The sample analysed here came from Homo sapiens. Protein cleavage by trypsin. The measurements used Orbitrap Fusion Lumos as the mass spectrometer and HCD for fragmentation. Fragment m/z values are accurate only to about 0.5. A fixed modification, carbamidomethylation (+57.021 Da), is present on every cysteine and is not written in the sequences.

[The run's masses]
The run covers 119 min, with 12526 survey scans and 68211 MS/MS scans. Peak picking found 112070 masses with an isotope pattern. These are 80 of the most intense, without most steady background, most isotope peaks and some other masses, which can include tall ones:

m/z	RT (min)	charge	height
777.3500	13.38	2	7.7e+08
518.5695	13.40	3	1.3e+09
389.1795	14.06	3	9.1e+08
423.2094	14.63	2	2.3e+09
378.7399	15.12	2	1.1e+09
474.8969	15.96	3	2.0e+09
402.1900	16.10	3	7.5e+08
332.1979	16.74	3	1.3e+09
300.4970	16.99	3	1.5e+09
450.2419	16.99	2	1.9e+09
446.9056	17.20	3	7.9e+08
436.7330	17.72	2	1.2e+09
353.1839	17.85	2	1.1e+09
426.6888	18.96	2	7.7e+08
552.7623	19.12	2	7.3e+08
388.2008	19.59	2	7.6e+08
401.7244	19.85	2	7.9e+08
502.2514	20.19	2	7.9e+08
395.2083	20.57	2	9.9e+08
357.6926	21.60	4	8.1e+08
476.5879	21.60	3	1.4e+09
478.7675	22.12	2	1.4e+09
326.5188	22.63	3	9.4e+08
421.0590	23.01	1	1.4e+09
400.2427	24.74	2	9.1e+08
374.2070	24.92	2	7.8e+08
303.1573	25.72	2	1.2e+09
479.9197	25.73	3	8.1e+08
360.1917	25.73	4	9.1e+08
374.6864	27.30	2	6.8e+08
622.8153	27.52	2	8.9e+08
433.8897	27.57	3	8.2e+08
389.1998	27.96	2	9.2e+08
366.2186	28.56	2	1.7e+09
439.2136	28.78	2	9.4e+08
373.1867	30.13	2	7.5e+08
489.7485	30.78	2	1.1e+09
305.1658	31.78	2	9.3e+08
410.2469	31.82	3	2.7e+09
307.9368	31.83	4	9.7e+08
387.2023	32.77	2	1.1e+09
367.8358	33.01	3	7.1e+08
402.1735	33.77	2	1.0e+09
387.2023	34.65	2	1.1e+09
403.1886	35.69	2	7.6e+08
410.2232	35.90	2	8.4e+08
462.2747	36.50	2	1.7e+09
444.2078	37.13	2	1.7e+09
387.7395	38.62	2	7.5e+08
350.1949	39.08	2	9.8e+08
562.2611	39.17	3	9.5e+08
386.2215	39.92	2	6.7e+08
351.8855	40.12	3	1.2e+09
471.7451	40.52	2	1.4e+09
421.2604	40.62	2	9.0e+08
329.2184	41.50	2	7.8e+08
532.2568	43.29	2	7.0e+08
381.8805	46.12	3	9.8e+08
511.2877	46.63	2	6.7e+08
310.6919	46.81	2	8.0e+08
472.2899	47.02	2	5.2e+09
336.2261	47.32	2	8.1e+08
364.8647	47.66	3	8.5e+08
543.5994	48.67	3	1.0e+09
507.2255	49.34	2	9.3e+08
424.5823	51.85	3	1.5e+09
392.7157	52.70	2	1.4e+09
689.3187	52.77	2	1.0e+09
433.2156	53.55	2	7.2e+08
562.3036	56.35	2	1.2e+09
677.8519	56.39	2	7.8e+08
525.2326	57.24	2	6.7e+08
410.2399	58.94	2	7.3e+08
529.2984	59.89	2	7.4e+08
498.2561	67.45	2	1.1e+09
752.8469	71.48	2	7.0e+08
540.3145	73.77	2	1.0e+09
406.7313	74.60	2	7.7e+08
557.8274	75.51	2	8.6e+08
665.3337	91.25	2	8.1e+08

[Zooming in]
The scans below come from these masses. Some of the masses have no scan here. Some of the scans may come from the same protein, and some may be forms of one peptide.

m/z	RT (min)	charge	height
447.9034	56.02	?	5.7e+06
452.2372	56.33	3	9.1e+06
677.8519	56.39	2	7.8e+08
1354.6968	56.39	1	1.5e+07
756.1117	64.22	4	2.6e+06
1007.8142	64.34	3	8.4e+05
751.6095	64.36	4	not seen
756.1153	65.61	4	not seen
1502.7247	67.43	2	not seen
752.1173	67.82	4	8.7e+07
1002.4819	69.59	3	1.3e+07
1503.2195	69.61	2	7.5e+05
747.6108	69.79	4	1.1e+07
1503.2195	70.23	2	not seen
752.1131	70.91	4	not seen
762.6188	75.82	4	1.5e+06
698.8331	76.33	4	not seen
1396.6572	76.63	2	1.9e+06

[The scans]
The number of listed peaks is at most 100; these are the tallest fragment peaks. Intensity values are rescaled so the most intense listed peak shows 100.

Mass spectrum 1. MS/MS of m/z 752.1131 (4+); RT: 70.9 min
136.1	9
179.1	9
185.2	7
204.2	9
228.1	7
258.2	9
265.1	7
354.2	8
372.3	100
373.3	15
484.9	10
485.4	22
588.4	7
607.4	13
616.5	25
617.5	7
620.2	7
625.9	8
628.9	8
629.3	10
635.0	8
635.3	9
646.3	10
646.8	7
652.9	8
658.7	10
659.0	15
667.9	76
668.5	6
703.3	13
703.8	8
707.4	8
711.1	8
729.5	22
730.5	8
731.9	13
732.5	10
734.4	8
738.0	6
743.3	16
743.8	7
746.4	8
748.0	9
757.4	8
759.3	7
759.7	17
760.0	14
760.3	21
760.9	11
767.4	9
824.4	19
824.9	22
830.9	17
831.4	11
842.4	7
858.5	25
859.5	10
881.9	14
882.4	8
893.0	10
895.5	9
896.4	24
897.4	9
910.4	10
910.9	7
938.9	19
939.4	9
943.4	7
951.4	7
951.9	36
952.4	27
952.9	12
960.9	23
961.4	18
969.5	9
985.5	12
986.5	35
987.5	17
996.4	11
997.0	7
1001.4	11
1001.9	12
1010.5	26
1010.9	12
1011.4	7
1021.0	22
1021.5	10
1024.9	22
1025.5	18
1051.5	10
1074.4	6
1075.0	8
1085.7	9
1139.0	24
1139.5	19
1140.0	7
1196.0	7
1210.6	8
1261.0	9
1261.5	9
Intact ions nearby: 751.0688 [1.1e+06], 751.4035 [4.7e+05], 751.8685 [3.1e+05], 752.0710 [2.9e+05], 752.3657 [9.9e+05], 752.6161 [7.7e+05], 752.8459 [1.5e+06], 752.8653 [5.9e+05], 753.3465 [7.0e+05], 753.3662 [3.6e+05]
Assignments: 204.2 = y2, 258.2 = y3-NH3, 354.2 = b8^2 or y4-H2O, 372.3 = y4, 373.3 = y4 iso1, 485.4 = y5, 616.5 = y6, 617.5 = y6 iso1, 703.3 = b14^2, 707.4 = b8, 729.5 = y7, 730.5 = y7 iso1, 731.9 = b15^2, 824.4 = b17^2, 858.5 = y8, 859.5 = y8 iso1, 881.9 = b18^2, 910.4 = b19^2, 951.9 = b20-H2O^2, 960.9 = b20^2, 986.5 = y9, 987.5 = y9 iso1, 1010.5 = b21^2, 1074.4 = b22^2, 1085.7 = y10, 1139.0 = b23^2, 1261.0 = b25^2
Suggested sequence: GRGGPPGQFHDNANGGQN[+0.9840]GTVQEIMIPAGK
Posterior probability: 65%
Not ruled out: GRGGPPGQFHDNAN[+0.9840]GGQNGTVQEIMIPAGK (20%); GRGGPPGQFHDN[+0.9840]ANGGQNGTVQEIMIPAGK (5%); GRGGPPGQFHDNANGGQ[+0.9840]NGTVQEIMIPAGK (5%)
From: Far upstream element-binding protein 2 (KHSRP, Q92945)

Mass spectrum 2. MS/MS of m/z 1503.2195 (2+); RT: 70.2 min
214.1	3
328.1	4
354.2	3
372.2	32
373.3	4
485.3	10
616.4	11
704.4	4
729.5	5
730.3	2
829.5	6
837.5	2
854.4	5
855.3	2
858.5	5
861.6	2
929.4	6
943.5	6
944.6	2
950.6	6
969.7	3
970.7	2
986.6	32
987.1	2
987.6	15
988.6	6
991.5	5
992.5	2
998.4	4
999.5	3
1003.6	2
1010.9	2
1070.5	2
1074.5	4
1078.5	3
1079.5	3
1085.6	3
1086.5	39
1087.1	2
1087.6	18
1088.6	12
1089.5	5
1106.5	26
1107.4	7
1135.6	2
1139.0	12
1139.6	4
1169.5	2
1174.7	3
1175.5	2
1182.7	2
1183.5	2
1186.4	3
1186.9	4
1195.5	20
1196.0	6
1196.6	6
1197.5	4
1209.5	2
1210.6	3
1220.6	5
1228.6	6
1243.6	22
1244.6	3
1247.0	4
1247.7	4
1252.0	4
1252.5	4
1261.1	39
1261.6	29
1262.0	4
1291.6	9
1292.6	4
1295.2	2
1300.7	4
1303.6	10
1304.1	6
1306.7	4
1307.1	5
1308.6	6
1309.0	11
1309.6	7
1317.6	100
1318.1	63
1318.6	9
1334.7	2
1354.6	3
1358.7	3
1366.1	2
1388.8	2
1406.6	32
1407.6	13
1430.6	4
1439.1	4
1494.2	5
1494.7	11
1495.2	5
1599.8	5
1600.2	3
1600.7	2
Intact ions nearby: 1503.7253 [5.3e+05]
Assignments: 214.1 = b2, 328.1 = b4, 354.2 = y4-H2O, 372.2 = y4, 373.3 = y4 iso1, 485.3 = y5, 616.4 = y6, 729.5 = y7, 730.3 = y7 iso1, 837.5 = b9-NH3, 854.4 = b9, 855.3 = b9 iso1, 858.5 = y8, 986.6 = y9, 991.5 = b10, 992.5 = b10 iso1, 1078.5 = a11, 1085.6 = y10, 1106.5 = b11, 1107.4 = b11 iso1, 1139.0 = b23^2, 1195.5 = b24^2, 1220.6 = b12, 1243.6 = y12, 1244.6 = y12 iso1, 1261.1 = b25^2, 1291.6 = b13, 1292.6 = b13 iso1, 1317.6 = b26^2, 1406.6 = b14, 1407.6 = b14 iso1, 1599.8 = y16
Suggested sequence: GRGGPPGQFHDNAN[+0.9840]GGQNGTVQEIMIPAGK
Posterior probability: 80%
Not ruled out: GRGGPPGQFHDNANGGQN[+0.9840]GTVQEIMIPAGK (15%)
From: Far upstream element-binding protein 2 (KHSRP, Q92945)

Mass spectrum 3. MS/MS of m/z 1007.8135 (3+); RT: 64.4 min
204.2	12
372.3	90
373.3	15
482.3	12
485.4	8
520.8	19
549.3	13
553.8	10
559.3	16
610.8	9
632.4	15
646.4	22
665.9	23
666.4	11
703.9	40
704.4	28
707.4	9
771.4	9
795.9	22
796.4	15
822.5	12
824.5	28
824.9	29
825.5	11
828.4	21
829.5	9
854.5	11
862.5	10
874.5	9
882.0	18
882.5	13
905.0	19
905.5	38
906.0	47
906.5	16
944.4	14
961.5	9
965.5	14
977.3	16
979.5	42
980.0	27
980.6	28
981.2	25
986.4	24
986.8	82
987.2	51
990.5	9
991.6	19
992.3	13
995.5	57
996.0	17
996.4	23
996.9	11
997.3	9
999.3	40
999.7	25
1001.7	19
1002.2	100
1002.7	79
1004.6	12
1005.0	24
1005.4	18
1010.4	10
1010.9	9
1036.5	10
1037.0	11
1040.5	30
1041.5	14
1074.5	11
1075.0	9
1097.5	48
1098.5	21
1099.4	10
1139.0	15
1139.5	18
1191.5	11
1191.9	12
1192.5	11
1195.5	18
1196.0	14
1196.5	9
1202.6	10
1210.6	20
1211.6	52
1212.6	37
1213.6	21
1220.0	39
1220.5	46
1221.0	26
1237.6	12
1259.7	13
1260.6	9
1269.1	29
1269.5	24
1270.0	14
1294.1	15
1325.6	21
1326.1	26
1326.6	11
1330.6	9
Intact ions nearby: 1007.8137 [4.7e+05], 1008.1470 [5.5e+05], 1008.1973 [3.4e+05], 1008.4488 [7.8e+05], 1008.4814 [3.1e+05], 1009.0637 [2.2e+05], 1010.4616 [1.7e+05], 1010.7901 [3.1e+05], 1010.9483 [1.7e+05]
Assignments: 204.2 = y2, 372.3 = y4, 373.3 = y4 iso1, 485.4 = y5, 553.8 = b11^2, 610.8 = b12^2, 632.4 = y6, 646.4 = b13^2, 703.9 = b14^2, 707.4 = b8, 824.9 = b17^2, 854.5 = b9, 874.5 = y8, 882.0 = b18^2, 991.6 = b10, 1002.7 = y9, 1010.4 = b21^2, 1074.5 = b22^2, 1139.0 = b23^2, 1195.5 = b24^2, 1202.6 = y11 or b12-H2O, 1220.5 = b12, 1259.7 = y12, 1260.6 = y12 iso1, 1269.1 = b25^2, 1325.6 = b26^2
Suggested sequence: GRGGPPGQFHDNAN[+0.9840]GGQNGTVQEIM[+15.9949]IPAGK
Posterior probability: 85%
Not ruled out: GRGGPPGQFHDNANGGQN[+0.9840]GTVQEIM[+15.9949]IPAGK (10%)
From: Far upstream element-binding protein 2 (KHSRP, Q92945)

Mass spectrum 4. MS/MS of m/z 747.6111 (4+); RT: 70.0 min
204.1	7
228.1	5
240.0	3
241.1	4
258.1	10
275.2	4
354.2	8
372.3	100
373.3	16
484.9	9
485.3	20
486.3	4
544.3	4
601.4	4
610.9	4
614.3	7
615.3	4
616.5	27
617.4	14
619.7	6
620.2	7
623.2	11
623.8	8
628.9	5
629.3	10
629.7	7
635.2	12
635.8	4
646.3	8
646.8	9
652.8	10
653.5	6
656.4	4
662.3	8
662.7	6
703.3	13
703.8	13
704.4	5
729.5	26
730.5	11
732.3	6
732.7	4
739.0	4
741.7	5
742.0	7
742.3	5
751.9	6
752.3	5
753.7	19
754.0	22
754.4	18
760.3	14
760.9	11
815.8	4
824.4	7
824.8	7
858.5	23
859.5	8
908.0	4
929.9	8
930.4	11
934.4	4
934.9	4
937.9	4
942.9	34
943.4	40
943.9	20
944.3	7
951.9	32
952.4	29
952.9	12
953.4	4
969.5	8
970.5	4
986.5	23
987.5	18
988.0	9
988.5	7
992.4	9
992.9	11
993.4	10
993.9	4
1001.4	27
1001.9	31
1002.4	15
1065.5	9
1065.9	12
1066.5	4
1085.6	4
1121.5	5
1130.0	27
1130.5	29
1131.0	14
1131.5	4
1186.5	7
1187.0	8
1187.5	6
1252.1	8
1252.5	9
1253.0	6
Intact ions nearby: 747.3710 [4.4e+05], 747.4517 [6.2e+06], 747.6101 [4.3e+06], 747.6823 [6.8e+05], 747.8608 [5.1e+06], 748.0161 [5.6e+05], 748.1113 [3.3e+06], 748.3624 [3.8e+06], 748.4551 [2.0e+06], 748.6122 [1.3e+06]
Relative to scan 3, this peptide measures about 34.00 Da lighter. The peaks in common include scan 3's b13^2, y2, y4 and y5. Shifted by that mass, divided by the ion's charge: that scan's b25^2 to 1252.5.
Assignments: 204.1 = y2, 275.2 = y3, 354.2 = y4-H2O or b8^2, 372.3 = y4, 373.3 = y4 iso1, 485.3 = y5, 486.3 = y5 iso1, 616.5 = y6, 617.4 = y6 iso1, 635.2 = b20^3, 646.3 = b13^2, 703.3 = b14^2, 729.5 = y7, 730.5 = y7 iso1, 754.0 = b23^3, 760.3 = b16^2, 824.4 = b17^2, 858.5 = y8, 859.5 = y8 iso1, 942.9 = b20-H2O^2, 951.9 = b20^2, 969.5 = y9-NH3, 970.5 = y9-NH3 iso1, 986.5 = y9, 987.5 = y9 iso1, 992.9 = b21-NH3^2 or b21-H2O^2, 1001.9 = b21^2, 1065.9 = b22^2, 1085.6 = y10, 1130.5 = b23^2, 1252.5 = b25^2
Suggested sequence: GRGGPPGQFHDNANGGQN[-17.0265]GTVQEIMIPAGK
Posterior probability: 55%
Not ruled out: GRGGPPGQFHDNANGGQ[-17.0265]NGTVQEIMIPAGK (10%)
From: Far upstream element-binding protein 2 (KHSRP, Q92945), if the peptide is right

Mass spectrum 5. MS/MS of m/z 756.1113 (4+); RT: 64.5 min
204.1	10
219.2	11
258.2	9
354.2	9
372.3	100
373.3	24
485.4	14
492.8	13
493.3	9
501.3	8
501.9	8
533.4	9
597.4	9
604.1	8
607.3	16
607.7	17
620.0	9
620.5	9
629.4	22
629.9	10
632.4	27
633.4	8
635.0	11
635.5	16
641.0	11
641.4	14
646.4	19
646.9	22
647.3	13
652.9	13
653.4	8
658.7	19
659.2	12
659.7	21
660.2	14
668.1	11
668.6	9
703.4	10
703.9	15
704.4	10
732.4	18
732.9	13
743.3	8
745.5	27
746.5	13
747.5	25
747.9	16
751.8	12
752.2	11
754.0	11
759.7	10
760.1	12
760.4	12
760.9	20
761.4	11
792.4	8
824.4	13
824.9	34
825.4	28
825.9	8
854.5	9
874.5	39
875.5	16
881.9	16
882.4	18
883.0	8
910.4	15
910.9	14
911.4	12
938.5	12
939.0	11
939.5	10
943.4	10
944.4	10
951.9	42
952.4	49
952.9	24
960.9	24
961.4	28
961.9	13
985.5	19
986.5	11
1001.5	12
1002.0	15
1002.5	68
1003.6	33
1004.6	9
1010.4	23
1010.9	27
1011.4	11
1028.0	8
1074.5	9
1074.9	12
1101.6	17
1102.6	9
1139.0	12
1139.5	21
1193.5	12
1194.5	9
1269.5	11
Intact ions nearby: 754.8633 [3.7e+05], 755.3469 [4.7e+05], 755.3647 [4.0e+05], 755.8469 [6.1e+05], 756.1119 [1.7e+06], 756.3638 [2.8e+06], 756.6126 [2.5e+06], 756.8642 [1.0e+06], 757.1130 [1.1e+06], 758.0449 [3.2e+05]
The same neutral mass as scan 3, at another charge and at about the same time. The peaks in common include scan 3's b22^2, b23^2, y2, y4, y5, y6, y8 and y9.
Assignments: 204.1 = y2, 354.2 = b8^2 or y4-H2O, 372.3 = y4, 373.3 = y4 iso1, 485.4 = y5, 501.9 = y9^2, 632.4 = y6, 633.4 = y6 iso1, 646.4 = b13^2, 703.9 = b14^2, 732.4 = b15^2, 745.5 = y7, 746.5 = y7 iso1, 760.9 = b16^2, 824.9 = b17^2, 854.5 = b9, 874.5 = y8, 875.5 = y8 iso1, 881.9 = b18^2, 951.9 = b20-H2O^2, 960.9 = b20^2, 985.5 = y9-NH3, 986.5 = y9-NH3 iso1, 1002.5 = y9, 1003.6 = y9 iso1, 1010.4 = b21^2, 1074.5 = b22^2, 1101.6 = y10, 1102.6 = y10 iso1, 1139.0 = b23^2
Suggested sequence: GRGGPPGQFHDNAN[+0.9840]GGQNGTVQEIM[+15.9949]IPAGK
Posterior probability: 65%
Not ruled out: GRGGPPGQFHDNANGGQN[+0.9840]GTVQEIM[+15.9949]IPAGK (15%); GRGGPPGQFHDN[+0.9840]ANGGQNGTVQEIM[+15.9949]IPAGK (15%)
From: Far upstream element-binding protein 2 (KHSRP, Q92945)

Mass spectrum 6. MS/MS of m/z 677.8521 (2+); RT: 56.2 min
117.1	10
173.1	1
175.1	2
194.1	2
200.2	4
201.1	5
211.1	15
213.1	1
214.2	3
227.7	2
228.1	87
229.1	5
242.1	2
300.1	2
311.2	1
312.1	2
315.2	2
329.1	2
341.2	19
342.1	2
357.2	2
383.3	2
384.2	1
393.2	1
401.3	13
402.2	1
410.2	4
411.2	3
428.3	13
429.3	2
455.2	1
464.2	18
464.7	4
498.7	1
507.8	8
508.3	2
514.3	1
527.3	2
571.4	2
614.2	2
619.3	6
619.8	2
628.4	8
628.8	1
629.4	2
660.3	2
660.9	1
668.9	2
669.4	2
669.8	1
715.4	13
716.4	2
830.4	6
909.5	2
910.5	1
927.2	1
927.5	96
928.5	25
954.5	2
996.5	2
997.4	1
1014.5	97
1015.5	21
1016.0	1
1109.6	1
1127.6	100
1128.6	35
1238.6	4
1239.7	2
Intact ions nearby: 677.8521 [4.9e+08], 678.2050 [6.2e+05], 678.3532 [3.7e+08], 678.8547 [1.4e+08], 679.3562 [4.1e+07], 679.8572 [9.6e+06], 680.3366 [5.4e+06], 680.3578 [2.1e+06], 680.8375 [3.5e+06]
Assignments: 175.1 = y1, 200.2 = a2, 211.1 = b2-NH3, 228.1 = b2, 315.2 = y6^2, 341.2 = b3, 401.3 = y3, 402.2 = y3 iso1, 410.2 = b4-H2O, 428.3 = b4, 429.3 = b4 iso1, 464.2 = y9^2, 507.8 = y10^2, 514.3 = y4, 571.4 = y5, 619.3 = y12-H2O^2, 628.4 = y6, 668.9 = prec-H2O^2, 715.4 = y7, 716.4 = y7 iso1, 830.4 = y8, 927.5 = y9, 928.5 = y9 iso1, 954.5 = b10, 1014.5 = y10, 1015.5 = y10 iso1, 1127.6 = y11, 1128.6 = y11 iso1, 1238.6 = y12-NH3, 1239.7 = y12-NH3 iso1
Suggested sequence: VQISPDSGGLPER
Posterior probability: 99%
From: Far upstream element-binding protein 2 (KHSRP, Q92945)

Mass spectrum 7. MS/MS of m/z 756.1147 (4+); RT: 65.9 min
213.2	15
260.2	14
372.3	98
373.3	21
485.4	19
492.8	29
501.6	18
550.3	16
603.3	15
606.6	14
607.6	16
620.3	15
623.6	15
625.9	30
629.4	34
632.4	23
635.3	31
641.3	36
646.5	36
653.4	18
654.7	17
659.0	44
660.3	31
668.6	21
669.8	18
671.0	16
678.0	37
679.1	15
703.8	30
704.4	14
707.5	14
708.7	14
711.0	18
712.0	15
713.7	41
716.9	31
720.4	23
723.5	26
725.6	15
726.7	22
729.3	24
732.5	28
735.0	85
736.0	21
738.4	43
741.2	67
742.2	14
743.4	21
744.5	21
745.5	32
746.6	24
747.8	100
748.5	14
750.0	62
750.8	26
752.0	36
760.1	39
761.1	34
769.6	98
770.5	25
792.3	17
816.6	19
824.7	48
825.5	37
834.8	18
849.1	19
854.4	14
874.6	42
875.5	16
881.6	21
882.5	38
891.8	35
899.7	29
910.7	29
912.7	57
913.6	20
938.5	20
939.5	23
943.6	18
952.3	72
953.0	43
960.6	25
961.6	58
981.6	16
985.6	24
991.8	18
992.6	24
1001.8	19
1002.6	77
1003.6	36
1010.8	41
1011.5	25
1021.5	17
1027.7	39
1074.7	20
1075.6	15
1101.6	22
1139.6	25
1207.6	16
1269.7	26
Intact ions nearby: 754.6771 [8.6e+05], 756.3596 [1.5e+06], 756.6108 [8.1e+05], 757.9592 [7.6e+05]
Same neutral mass as scan 3, at another charge, but 2 min later. Recurring here: that scan's b17^2, b21^2, b22^2, y4, y5, y6, y8 and y9.
Assignments: 213.2 = b5^2, 372.3 = y4, 373.3 = y4 iso1, 485.4 = y5, 632.4 = y6, 641.3 = b20^3, 646.5 = b13^2, 703.8 = b14^2, 707.5 = b8, 716.9 = b22^3, 723.5 = b15-H2O^2 or y21^3, 732.5 = b15^2, 745.5 = y7, 760.1 = b23^3, 824.7 = b17^2, 854.4 = b9, 874.6 = y8, 875.5 = y8 iso1, 985.6 = y9-NH3, 1002.6 = y9, 1003.6 = y9 iso1, 1010.8 = b21^2, 1074.7 = b22^2, 1101.6 = y10
Suggested sequence: GRGGPPGQFHDNAN[+0.9840]GGQNGTVQEIM[+15.9949]IPAGK
Posterior probability: 65%
Not ruled out: GRGGPPGQFHDN[+0.9840]ANGGQNGTVQEIM[+15.9949]IPAGK (15%); GRGGPPGQFHDNANGGQN[+0.9840]GTVQEIM[+15.9949]IPAGK (5%); GRGGPPGQFHDNANGGQNGTVQEIM[+15.9949]IPAGK via the M+1 peak (5%)
From: Far upstream element-binding protein 2 (KHSRP, Q92945)

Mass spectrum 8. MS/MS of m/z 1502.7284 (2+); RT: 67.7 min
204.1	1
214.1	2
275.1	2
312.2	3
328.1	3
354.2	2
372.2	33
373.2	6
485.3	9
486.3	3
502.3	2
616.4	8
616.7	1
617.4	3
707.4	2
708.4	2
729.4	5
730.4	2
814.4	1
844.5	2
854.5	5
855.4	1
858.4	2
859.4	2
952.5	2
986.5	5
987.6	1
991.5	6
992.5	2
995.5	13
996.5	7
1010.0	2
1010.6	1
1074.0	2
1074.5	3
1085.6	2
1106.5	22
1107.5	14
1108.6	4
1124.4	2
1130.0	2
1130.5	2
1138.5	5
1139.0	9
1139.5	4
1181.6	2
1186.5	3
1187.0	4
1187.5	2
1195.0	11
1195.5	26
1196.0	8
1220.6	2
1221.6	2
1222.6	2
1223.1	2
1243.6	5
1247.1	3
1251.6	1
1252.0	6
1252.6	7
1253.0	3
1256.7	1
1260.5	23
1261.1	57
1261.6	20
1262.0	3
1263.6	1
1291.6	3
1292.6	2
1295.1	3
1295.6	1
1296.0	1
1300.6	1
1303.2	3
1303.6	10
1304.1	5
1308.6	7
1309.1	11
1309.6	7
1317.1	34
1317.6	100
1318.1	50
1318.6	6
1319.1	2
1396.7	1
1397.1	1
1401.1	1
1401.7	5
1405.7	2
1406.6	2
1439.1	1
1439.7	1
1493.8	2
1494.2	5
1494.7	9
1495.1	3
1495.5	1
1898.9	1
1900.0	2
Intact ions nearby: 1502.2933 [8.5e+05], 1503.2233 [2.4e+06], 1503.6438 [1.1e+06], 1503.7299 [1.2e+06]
Relative to scan 3, this peptide measures about 16.98 Da lighter. Recurring here: that scan's b9, b10, b12, b23^2, b24^2, y2, y4 and y5. Shifted by that mass, divided by the ion's charge: scan 3's b25^2 to 1260.5, b26^2 to 1317.6.
Assignments: 204.1 = y2, 328.1 = b4, 354.2 = y4-H2O, 372.2 = y4, 373.2 = y4 iso1, 485.3 = y5, 486.3 = y5 iso1, 616.4 = y6, 707.4 = b8, 729.4 = y7, 730.4 = y7 iso1, 854.5 = b9, 855.4 = b9 iso1, 858.4 = y8, 986.5 = y9, 987.6 = y9 iso1, 991.5 = b10, 992.5 = b10 iso1, 1074.0 = b22^2, 1085.6 = y10, 1106.5 = b11, 1107.5 = b11 iso1, 1139.0 = b23^2, 1195.5 = b24^2, 1220.6 = b12, 1221.6 = b12 iso1, 1243.6 = y12, 1260.5 = b25^2, 1291.6 = b13, 1292.6 = b13 iso1, 1317.6 = b26^2, 1493.8 = prec-H2O^2, 1494.7 = prec-NH3^2
Suggested sequence: GRGGPPGQFHDNANGGQNGTVQEIMIPAGK
Posterior probability: 99%
From: Far upstream element-binding protein 2 (KHSRP, Q92945)

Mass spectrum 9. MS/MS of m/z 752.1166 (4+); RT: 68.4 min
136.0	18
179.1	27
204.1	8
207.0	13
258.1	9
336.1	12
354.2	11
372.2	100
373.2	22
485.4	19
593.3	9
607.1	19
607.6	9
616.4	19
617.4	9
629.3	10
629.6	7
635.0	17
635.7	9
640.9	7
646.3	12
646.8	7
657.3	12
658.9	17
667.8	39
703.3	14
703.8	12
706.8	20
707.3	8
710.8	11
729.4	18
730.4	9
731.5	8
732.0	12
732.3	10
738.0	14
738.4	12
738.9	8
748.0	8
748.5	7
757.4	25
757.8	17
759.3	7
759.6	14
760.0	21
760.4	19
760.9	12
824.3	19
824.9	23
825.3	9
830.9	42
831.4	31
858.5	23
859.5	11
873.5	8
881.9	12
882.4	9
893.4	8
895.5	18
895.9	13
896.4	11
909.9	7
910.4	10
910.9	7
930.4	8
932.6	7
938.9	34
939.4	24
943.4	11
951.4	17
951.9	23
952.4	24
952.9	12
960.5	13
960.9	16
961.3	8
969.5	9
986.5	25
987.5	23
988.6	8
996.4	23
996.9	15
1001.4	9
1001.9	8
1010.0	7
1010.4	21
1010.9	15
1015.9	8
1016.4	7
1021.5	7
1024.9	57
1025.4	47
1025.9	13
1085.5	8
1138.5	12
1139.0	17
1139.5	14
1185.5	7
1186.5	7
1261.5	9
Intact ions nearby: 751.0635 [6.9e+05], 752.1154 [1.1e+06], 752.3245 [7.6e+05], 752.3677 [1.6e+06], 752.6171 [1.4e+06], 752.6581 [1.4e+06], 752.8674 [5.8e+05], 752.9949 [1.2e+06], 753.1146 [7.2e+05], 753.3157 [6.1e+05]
Assignments: 204.1 = y2, 354.2 = y4-H2O or b8^2, 372.2 = y4, 373.2 = y4 iso1, 485.4 = y5, 616.4 = y6, 617.4 = y6 iso1, 646.3 = b13^2, 703.8 = b14^2, 707.3 = b8, 729.4 = y7, 730.4 = y7 iso1, 732.3 = b15^2, 748.0 = prec-H2O^4, 824.9 = b17^2, 858.5 = y8, 859.5 = y8 iso1, 881.9 = b18^2, 893.4 = y18^2 or y26^3, 910.4 = b19^2, 960.9 = b20^2, 969.5 = y9-NH3, 986.5 = y9, 1010.4 = b21^2, 1085.5 = y10, 1139.0 = b23^2
Suggested sequence: GRGGPPGQFHDNAN[+0.9840]GGQNGTVQEIMIPAGK
Posterior probability: 40%
Not ruled out: GRGGPPGQFHDNANGGQNGTVQEIMIPAGK via the M+1 peak (30%); GRGGPPGQFHDNANGGQN[+0.9840]GTVQEIMIPAGK (20%)
From: Far upstream element-binding protein 2 (KHSRP, Q92945)

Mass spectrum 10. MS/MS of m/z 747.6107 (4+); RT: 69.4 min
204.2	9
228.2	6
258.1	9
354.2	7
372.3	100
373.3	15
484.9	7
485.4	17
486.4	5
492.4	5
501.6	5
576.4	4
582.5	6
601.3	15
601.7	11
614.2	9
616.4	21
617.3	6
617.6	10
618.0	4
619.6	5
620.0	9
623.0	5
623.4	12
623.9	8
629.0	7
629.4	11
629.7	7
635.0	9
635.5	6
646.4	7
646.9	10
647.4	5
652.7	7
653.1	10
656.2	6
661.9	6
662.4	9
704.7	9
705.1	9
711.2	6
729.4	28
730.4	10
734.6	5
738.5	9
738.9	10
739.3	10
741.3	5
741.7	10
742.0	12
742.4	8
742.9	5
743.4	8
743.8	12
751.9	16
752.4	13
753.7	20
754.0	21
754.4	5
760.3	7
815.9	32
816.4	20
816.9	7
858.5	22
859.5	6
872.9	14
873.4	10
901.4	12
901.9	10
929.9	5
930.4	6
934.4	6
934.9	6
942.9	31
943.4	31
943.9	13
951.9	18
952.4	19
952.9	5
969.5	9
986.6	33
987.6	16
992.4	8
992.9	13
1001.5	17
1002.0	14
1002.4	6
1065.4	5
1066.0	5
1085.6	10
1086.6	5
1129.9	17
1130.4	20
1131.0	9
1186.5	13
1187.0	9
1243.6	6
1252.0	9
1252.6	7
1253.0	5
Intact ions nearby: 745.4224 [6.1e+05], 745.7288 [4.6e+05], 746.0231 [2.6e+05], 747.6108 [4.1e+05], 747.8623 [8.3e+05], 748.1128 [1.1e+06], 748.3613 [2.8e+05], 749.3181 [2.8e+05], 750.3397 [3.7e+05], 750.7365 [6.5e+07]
Assignments: 204.2 = y2, 372.3 = y4, 373.3 = y4 iso1, 485.4 = y5, 486.4 = y5 iso1, 616.4 = y6, 617.3 = y6 iso1, 646.4 = b13^2, 729.4 = y7, 730.4 = y7 iso1, 751.9 = b16^2, 754.0 = b23^3, 815.9 = b17^2, 858.5 = y8, 859.5 = y8 iso1, 872.9 = b18^2 or b26^3, 901.4 = b19^2, 942.9 = b20-H2O^2, 951.9 = b20^2, 969.5 = y9-NH3, 986.6 = y9, 987.6 = y9 iso1, 1001.5 = b21^2, 1085.6 = y10, 1086.6 = y10 iso1, 1129.9 = b23^2, 1252.0 = b25^2
Suggested sequence: GRGGPPGQFHDNAN[-17.0265]GGQNGTVQEIMIPAGK
Posterior probability: 20%
Not ruled out: GRGGPPGQFHDN[-17.0265]ANGGQNGTVQEIMIPAGK (5%)
From: Far upstream element-binding protein 2 (KHSRP, Q92945), if the peptide is right

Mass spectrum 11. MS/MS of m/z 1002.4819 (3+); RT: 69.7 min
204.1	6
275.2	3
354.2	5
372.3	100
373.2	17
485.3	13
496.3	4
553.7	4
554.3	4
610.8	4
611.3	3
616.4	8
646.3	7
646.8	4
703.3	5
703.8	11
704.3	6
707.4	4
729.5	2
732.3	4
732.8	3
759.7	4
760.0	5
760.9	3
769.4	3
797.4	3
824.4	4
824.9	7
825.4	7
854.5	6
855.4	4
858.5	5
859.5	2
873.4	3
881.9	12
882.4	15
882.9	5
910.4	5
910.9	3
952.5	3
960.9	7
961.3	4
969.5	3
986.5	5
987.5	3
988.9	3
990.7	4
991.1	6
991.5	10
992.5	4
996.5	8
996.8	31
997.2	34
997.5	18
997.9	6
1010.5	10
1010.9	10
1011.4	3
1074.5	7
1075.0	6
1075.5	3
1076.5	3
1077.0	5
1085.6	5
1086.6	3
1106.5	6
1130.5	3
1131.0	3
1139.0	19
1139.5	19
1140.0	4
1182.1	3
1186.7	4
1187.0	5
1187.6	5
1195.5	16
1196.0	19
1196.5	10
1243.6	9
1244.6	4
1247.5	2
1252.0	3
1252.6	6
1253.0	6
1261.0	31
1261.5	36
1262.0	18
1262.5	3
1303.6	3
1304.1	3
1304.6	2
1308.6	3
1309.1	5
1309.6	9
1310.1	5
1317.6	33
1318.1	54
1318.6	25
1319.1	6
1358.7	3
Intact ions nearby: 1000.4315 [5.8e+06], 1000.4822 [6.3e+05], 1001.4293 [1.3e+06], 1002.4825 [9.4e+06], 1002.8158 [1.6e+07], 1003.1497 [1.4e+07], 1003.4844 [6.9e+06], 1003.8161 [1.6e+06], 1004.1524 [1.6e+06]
Relative to scan 8, this peptide measures about 0.98 Da heavier. The peaks in common include that scan's y4, y5, y6, y7, y8, y9, y10 and y12.
Assignments: 204.1 = y2, 275.2 = y3, 372.3 = y4, 373.2 = y4 iso1, 485.3 = y5, 616.4 = y6, 703.8 = b14^2, 707.4 = b8, 729.5 = y7, 824.9 = b17^2, 854.5 = b9, 855.4 = b9 iso1, 858.5 = y8, 859.5 = y8 iso1, 881.9 = b18^2, 986.5 = y9, 987.5 = y9 iso1, 991.5 = b10, 992.5 = b10 iso1, 996.8 = prec-H2O^3, 1010.9 = b21^2, 1085.6 = y10, 1086.6 = y10 iso1, 1106.5 = b11, 1139.5 = b23^2, 1196.0 = b24^2, 1243.6 = y12, 1244.6 = y12 iso1, 1261.5 = b25^2, 1318.1 = b26^2
Suggested sequence: GRGGPPGQFHDNAN[+0.9840]GGQNGTVQEIMIPAGK
Posterior probability: 60%
Not ruled out: GRGGPPGQFHDNANGGQN[+0.9840]GTVQEIMIPAGK (25%); GRGGPPGQFHDN[+0.9840]ANGGQNGTVQEIMIPAGK (10%)
From: Far upstream element-binding protein 2 (KHSRP, Q92945)

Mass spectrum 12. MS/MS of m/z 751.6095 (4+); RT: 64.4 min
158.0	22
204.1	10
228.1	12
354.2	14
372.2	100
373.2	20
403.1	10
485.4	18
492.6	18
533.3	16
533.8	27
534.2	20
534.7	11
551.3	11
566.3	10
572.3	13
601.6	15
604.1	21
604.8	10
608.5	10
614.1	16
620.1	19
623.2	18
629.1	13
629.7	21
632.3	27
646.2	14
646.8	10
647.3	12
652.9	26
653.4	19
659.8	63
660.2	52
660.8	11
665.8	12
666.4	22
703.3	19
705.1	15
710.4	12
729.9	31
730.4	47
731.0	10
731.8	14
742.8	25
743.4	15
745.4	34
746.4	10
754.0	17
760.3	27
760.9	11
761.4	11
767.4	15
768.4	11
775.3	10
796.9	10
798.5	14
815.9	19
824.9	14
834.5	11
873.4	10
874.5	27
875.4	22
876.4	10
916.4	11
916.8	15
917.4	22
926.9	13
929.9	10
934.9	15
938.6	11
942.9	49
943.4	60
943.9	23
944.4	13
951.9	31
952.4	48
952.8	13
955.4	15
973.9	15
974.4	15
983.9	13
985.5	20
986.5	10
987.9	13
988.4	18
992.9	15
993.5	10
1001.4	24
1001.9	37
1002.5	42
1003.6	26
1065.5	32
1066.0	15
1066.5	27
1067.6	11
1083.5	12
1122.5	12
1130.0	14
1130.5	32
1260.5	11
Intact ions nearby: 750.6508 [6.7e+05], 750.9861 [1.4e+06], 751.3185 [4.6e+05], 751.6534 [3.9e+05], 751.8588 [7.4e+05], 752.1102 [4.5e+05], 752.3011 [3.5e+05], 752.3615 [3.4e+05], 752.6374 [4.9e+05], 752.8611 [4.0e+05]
Compared with scan 8, the neutral mass is about 1.03 Da lighter. Shared peaks include that scan's y2, y4 and y5.
Assignments: 204.1 = y2, 354.2 = y4-H2O or b8^2, 372.2 = y4, 373.2 = y4 iso1, 485.4 = y5, 551.3 = a7 or y10^2, 632.3 = y6, 731.8 = b15^2, 745.4 = y7, 746.4 = y7 iso1, 815.9 = b17^2, 874.5 = y8, 942.9 = b20-H2O^2, 952.4 = b20^2, 985.5 = y9-NH3, 986.5 = y9-NH3 iso1, 1001.9 = b21^2, 1002.5 = y9, 1003.6 = y9 iso1, 1065.5 = b22^2, 1083.5 = y10-H2O, 1130.0 = b23^2
Suggested sequence: GRGGPPGQFHDNANGGQ[-17.0265]NGTVQEIM[+15.9949]IPAGK
Posterior probability: 50%
Not ruled out: GRGGPPGQFHDNANGGQN[-17.0265]GTVQEIM[+15.9949]IPAGK (20%)
From: Far upstream element-binding protein 2 (KHSRP, Q92945), if the peptide is right

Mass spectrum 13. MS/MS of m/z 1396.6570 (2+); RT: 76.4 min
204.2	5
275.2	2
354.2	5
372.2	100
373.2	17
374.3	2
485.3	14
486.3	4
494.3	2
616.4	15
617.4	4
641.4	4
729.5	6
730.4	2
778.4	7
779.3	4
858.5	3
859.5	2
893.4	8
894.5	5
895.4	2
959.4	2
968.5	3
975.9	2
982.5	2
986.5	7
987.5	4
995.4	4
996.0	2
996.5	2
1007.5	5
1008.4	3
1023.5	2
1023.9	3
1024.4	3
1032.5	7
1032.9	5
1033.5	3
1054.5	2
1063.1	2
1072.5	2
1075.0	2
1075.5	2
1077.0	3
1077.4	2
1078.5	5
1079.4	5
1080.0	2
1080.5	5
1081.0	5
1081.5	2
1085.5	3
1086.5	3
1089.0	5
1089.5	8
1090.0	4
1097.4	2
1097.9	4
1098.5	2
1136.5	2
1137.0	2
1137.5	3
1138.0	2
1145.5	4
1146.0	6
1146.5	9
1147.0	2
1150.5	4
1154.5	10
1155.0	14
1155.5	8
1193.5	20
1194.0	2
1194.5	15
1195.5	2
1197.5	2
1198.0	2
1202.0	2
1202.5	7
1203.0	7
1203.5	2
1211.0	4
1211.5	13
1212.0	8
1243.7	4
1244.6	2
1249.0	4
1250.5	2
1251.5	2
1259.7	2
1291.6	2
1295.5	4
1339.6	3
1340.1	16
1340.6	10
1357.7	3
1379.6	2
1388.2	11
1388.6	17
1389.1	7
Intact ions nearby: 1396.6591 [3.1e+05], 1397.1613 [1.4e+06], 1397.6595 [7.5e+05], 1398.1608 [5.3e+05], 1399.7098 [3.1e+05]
Relative to scan 8, this peptide measures about 212.14 Da lighter. Shared peaks include scan 8's y4, y5, y6, y7, y8, y9, y10 and y12. Shifted by that mass, divided by the ion's charge: that scan's b24^2 to 1089.5 (b22^2 here), b26^2 to 1211.5 (b24^2 here).
Assignments: 204.2 = y2, 275.2 = y3, 354.2 = y4-H2O, 372.2 = y4, 373.2 = y4 iso1, 485.3 = y5, 486.3 = y5 iso1, 494.3 = b6, 616.4 = y6, 617.4 = y6 iso1, 641.4 = b7, 729.5 = y7, 730.4 = y7 iso1, 778.4 = b8, 779.3 = b8 iso1, 858.5 = y8, 859.5 = y8 iso1, 893.4 = b9, 894.5 = b9 iso1, 986.5 = y9, 987.5 = y9 iso1, 1007.5 = b10, 1008.4 = b10 iso1, 1078.5 = b11, 1079.4 = b11 iso1, 1085.5 = y10, 1089.5 = b22^2, 1155.0 = b23^2, 1193.5 = b12, 1211.5 = b24^2, 1243.7 = y12, 1244.6 = y12 iso1, 1250.5 = b13, 1340.1 = y26^2, 1340.6 = y13-NH3, 1357.7 = y13, 1388.6 = prec-NH3^2
Suggested sequence: GGPPGQFHDNAN[+0.9840]GGQNGTVQEIMIPAGK
Posterior probability: 80%
Not ruled out: GGPPGQFHDN[+0.9840]ANGGQNGTVQEIMIPAGK (15%)
From: Far upstream element-binding protein 2 (KHSRP, Q92945)

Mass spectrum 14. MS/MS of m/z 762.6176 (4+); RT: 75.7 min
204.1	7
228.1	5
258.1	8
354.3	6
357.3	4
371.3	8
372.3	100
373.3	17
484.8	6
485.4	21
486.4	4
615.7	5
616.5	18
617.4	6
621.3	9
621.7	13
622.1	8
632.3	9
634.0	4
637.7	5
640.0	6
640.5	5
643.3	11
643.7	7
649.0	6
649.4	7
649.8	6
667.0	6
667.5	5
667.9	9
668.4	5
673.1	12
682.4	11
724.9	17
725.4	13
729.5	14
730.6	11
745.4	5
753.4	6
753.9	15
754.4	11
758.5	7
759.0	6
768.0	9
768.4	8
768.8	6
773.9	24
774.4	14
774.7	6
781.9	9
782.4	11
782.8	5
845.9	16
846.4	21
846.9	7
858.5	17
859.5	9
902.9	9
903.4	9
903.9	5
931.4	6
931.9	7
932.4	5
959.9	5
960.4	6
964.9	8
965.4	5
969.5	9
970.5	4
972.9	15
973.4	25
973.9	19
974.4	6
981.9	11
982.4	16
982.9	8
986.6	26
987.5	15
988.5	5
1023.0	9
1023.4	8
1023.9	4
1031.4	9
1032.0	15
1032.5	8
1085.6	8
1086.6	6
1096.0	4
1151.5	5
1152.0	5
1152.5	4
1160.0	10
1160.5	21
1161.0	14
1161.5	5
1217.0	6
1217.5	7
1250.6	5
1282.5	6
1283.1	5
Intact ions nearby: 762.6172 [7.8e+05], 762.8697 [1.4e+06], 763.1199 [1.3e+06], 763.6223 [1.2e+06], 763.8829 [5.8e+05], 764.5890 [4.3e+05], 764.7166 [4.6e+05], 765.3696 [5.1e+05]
Relative to scan 8, this peptide measures about 43.00 Da heavier. The peaks in common include that scan's y2, y4, y5, y6, y7, y8, y9 and y10. Moved by the same mass, divided by the ion's charge: that scan's b4 to 371.3, b23^2 to 1160.5.
Assignments: 204.1 = y2, 258.1 = y3-NH3, 371.3 = b4, 372.3 = y4, 373.3 = y4 iso1, 485.4 = y5, 486.4 = y5 iso1, 616.5 = y6, 617.4 = y6 iso1, 621.7 = b19^3, 632.3 = b12^2, 667.9 = b13^2, 729.5 = y7, 753.4 = b15^2, 781.9 = b16^2, 845.9 = b17^2, 858.5 = y8, 859.5 = y8 iso1, 902.9 = b18^2, 981.9 = b20^2, 986.6 = y9, 987.5 = y9 iso1, 1023.0 = b21-NH3^2 or b21-H2O^2, 1032.0 = b21^2, 1085.6 = y10, 1160.5 = b23^2
Suggested sequence: [+43.0058]-GRGGPPGQFHDNANGGQNGTVQEIMIPAGK
Posterior probability: 55%
From: Far upstream element-binding protein 2 (KHSRP, Q92945), if the peptide is right

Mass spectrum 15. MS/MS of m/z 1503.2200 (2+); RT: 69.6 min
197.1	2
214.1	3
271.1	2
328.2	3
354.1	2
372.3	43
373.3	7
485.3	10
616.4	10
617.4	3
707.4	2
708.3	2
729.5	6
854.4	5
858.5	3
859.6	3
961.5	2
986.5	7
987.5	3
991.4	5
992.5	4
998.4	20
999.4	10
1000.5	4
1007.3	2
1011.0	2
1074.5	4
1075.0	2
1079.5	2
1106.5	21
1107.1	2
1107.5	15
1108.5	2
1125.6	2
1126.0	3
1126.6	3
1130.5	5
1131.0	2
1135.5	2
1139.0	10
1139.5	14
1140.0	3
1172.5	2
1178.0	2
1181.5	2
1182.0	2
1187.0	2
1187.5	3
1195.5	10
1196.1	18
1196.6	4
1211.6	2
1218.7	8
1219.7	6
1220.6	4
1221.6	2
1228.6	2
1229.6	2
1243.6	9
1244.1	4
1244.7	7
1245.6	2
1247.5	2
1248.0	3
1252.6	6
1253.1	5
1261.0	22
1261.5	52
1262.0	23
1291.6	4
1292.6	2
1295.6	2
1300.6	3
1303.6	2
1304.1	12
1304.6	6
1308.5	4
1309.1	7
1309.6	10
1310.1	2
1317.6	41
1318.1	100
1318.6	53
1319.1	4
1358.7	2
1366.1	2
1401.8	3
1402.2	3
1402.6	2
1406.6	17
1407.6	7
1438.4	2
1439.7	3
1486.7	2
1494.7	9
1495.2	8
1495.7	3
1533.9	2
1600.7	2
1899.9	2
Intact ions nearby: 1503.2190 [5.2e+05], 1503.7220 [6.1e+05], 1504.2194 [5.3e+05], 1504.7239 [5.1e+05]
Compared with scan 8, this peptide measures about 0.98 Da heavier. Recurring here: scan 8's b26^2, y4, y5, y6, y7, y8, y9 and y12.
Assignments: 197.1 = b2-NH3, 214.1 = b2, 271.1 = b3, 328.2 = b4, 372.3 = y4, 373.3 = y4 iso1, 485.3 = y5, 616.4 = y6, 617.4 = y6 iso1, 707.4 = b8, 729.5 = y7, 854.4 = b9, 858.5 = y8, 986.5 = y9, 987.5 = y9 iso1, 991.4 = b10, 1106.5 = b11, 1139.5 = b23^2, 1195.5 = b24^2, 1220.6 = b12, 1221.6 = b12 iso1, 1243.6 = y12, 1261.5 = b25^2, 1291.6 = b13, 1292.6 = b13 iso1, 1317.6 = b26^2, 1358.7 = y13, 1486.7 = y14, 1495.2 = prec-NH3^2
Suggested sequence: GRGGPPGQFHDNANGGQN[+0.9840]GTVQEIMIPAGK
Posterior probability: 55%
Not ruled out: GRGGPPGQFHDNANGGQNGTVQ[+0.9840]EIMIPAGK (35%)
From: Far upstream element-binding protein 2 (KHSRP, Q92945)

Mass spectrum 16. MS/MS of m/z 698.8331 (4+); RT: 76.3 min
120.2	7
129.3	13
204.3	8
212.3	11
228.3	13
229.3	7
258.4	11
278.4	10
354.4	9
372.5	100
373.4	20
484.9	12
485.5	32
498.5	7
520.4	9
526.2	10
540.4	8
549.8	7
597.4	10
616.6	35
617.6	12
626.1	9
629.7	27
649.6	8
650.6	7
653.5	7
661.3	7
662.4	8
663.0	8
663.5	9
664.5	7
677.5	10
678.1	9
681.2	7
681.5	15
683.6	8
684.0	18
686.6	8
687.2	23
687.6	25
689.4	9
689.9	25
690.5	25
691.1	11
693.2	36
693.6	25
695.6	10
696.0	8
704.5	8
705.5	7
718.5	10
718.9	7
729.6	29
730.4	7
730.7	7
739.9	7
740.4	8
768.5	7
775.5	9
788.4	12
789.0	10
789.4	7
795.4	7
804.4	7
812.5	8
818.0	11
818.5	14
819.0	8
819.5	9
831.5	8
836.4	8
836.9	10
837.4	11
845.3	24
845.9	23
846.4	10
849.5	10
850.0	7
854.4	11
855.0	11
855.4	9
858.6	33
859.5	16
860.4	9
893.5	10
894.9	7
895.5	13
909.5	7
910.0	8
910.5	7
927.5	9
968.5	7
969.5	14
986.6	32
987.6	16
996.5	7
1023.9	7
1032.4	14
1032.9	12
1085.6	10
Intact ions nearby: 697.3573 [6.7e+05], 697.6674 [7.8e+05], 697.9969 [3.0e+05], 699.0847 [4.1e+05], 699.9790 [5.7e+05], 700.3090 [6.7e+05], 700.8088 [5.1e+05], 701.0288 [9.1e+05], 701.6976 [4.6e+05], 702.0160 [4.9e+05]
Against scan 8, the neutral mass is about 212.14 Da lighter. Recurring here: that scan's y2, y4, y5, y6, y7, y8, y9 and y10. Moved by the same mass, divided by the ion's charge: that scan's b23^2 to 1032.9 (b21^2 here).
Assignments: 120.2 = immonium F, 204.3 = y2, 212.3 = b3, 372.5 = y4, 373.4 = y4 iso1, 485.5 = y5, 597.4 = b12^2, 616.6 = y6, 617.6 = y6 iso1, 626.1 = b13^2, 718.5 = b15^2 or y21^3, 729.6 = y7, 775.5 = b16^2, 854.4 = b18^2, 858.6 = y8, 859.5 = y8 iso1, 893.5 = b9 or y18^2, 986.6 = y9, 987.6 = y9 iso1, 1032.9 = b21^2, 1085.6 = y10
Suggested sequence: GGPPGQFHDNAN[+0.9840]GGQNGTVQEIMIPAGK
Posterior probability: 55%
Not ruled out: GGPPGQFHDNANGGQN[+0.9840]GTVQEIMIPAGK (20%); GGPPGQFHDN[+0.9840]ANGGQNGTVQEIMIPAGK (15%)
From: Far upstream element-binding protein 2 (KHSRP, Q92945)

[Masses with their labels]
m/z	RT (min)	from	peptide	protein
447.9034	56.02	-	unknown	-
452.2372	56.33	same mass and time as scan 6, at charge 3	VQISPDSGGLPER	KHSRP
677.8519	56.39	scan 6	VQISPDSGGLPER	KHSRP
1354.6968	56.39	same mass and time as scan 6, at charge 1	VQISPDSGGLPER	KHSRP
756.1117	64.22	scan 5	GRGGPPGQFHDNAN[+0.9840]GGQNGTVQEIM[+15.9949]IPAGK (site uncertain)	KHSRP
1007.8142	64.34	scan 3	GRGGPPGQFHDNAN[+0.9840]GGQNGTVQEIM[+15.9949]IPAGK (site uncertain)	KHSRP
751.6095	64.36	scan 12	GRGGPPGQFHDNANGGQ[-17.0265]NGTVQEIM[+15.9949]IPAGK (uncertain)	KHSRP, if the peptide is right
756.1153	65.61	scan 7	GRGGPPGQFHDNAN[+0.9840]GGQNGTVQEIM[+15.9949]IPAGK (modification uncertain)	KHSRP
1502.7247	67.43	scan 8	GRGGPPGQFHDNANGGQNGTVQEIMIPAGK	KHSRP
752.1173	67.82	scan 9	GRGGPPGQFHDNAN[+0.9840]GGQNGTVQEIMIPAGK (modification uncertain)	KHSRP
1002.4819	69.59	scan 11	GRGGPPGQFHDNAN[+0.9840]GGQNGTVQEIMIPAGK (site uncertain)	KHSRP
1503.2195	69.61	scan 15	GRGGPPGQFHDNANGGQN[+0.9840]GTVQEIMIPAGK (site uncertain)	KHSRP
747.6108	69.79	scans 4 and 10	GRGGPPGQFHDNANGGQN[-17.0265]GTVQEIMIPAGK (uncertain)	KHSRP, if the peptide is right
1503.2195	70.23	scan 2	GRGGPPGQFHDNAN[+0.9840]GGQNGTVQEIMIPAGK (site uncertain)	KHSRP
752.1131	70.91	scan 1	GRGGPPGQFHDNANGGQN[+0.9840]GTVQEIMIPAGK (site uncertain)	KHSRP
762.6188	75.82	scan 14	[+43.0058]-GRGGPPGQFHDNANGGQNGTVQEIMIPAGK (uncertain)	KHSRP, if the peptide is right
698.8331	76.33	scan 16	GGPPGQFHDNAN[+0.9840]GGQNGTVQEIMIPAGK (site uncertain)	KHSRP
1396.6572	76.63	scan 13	GGPPGQFHDNAN[+0.9840]GGQNGTVQEIMIPAGK (site uncertain)	KHSRP

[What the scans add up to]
- Scans 1, 2, 3, 5, 6, 7, 8, 9, 11, 13, 15 and 16: 3 peptides of Far upstream element-binding protein 2 (KHSRP, Q92945). These scans cover residues 178-190 and 215-244 of its 711 residues. Scans 4, 10, 12 and 14 may belong here too.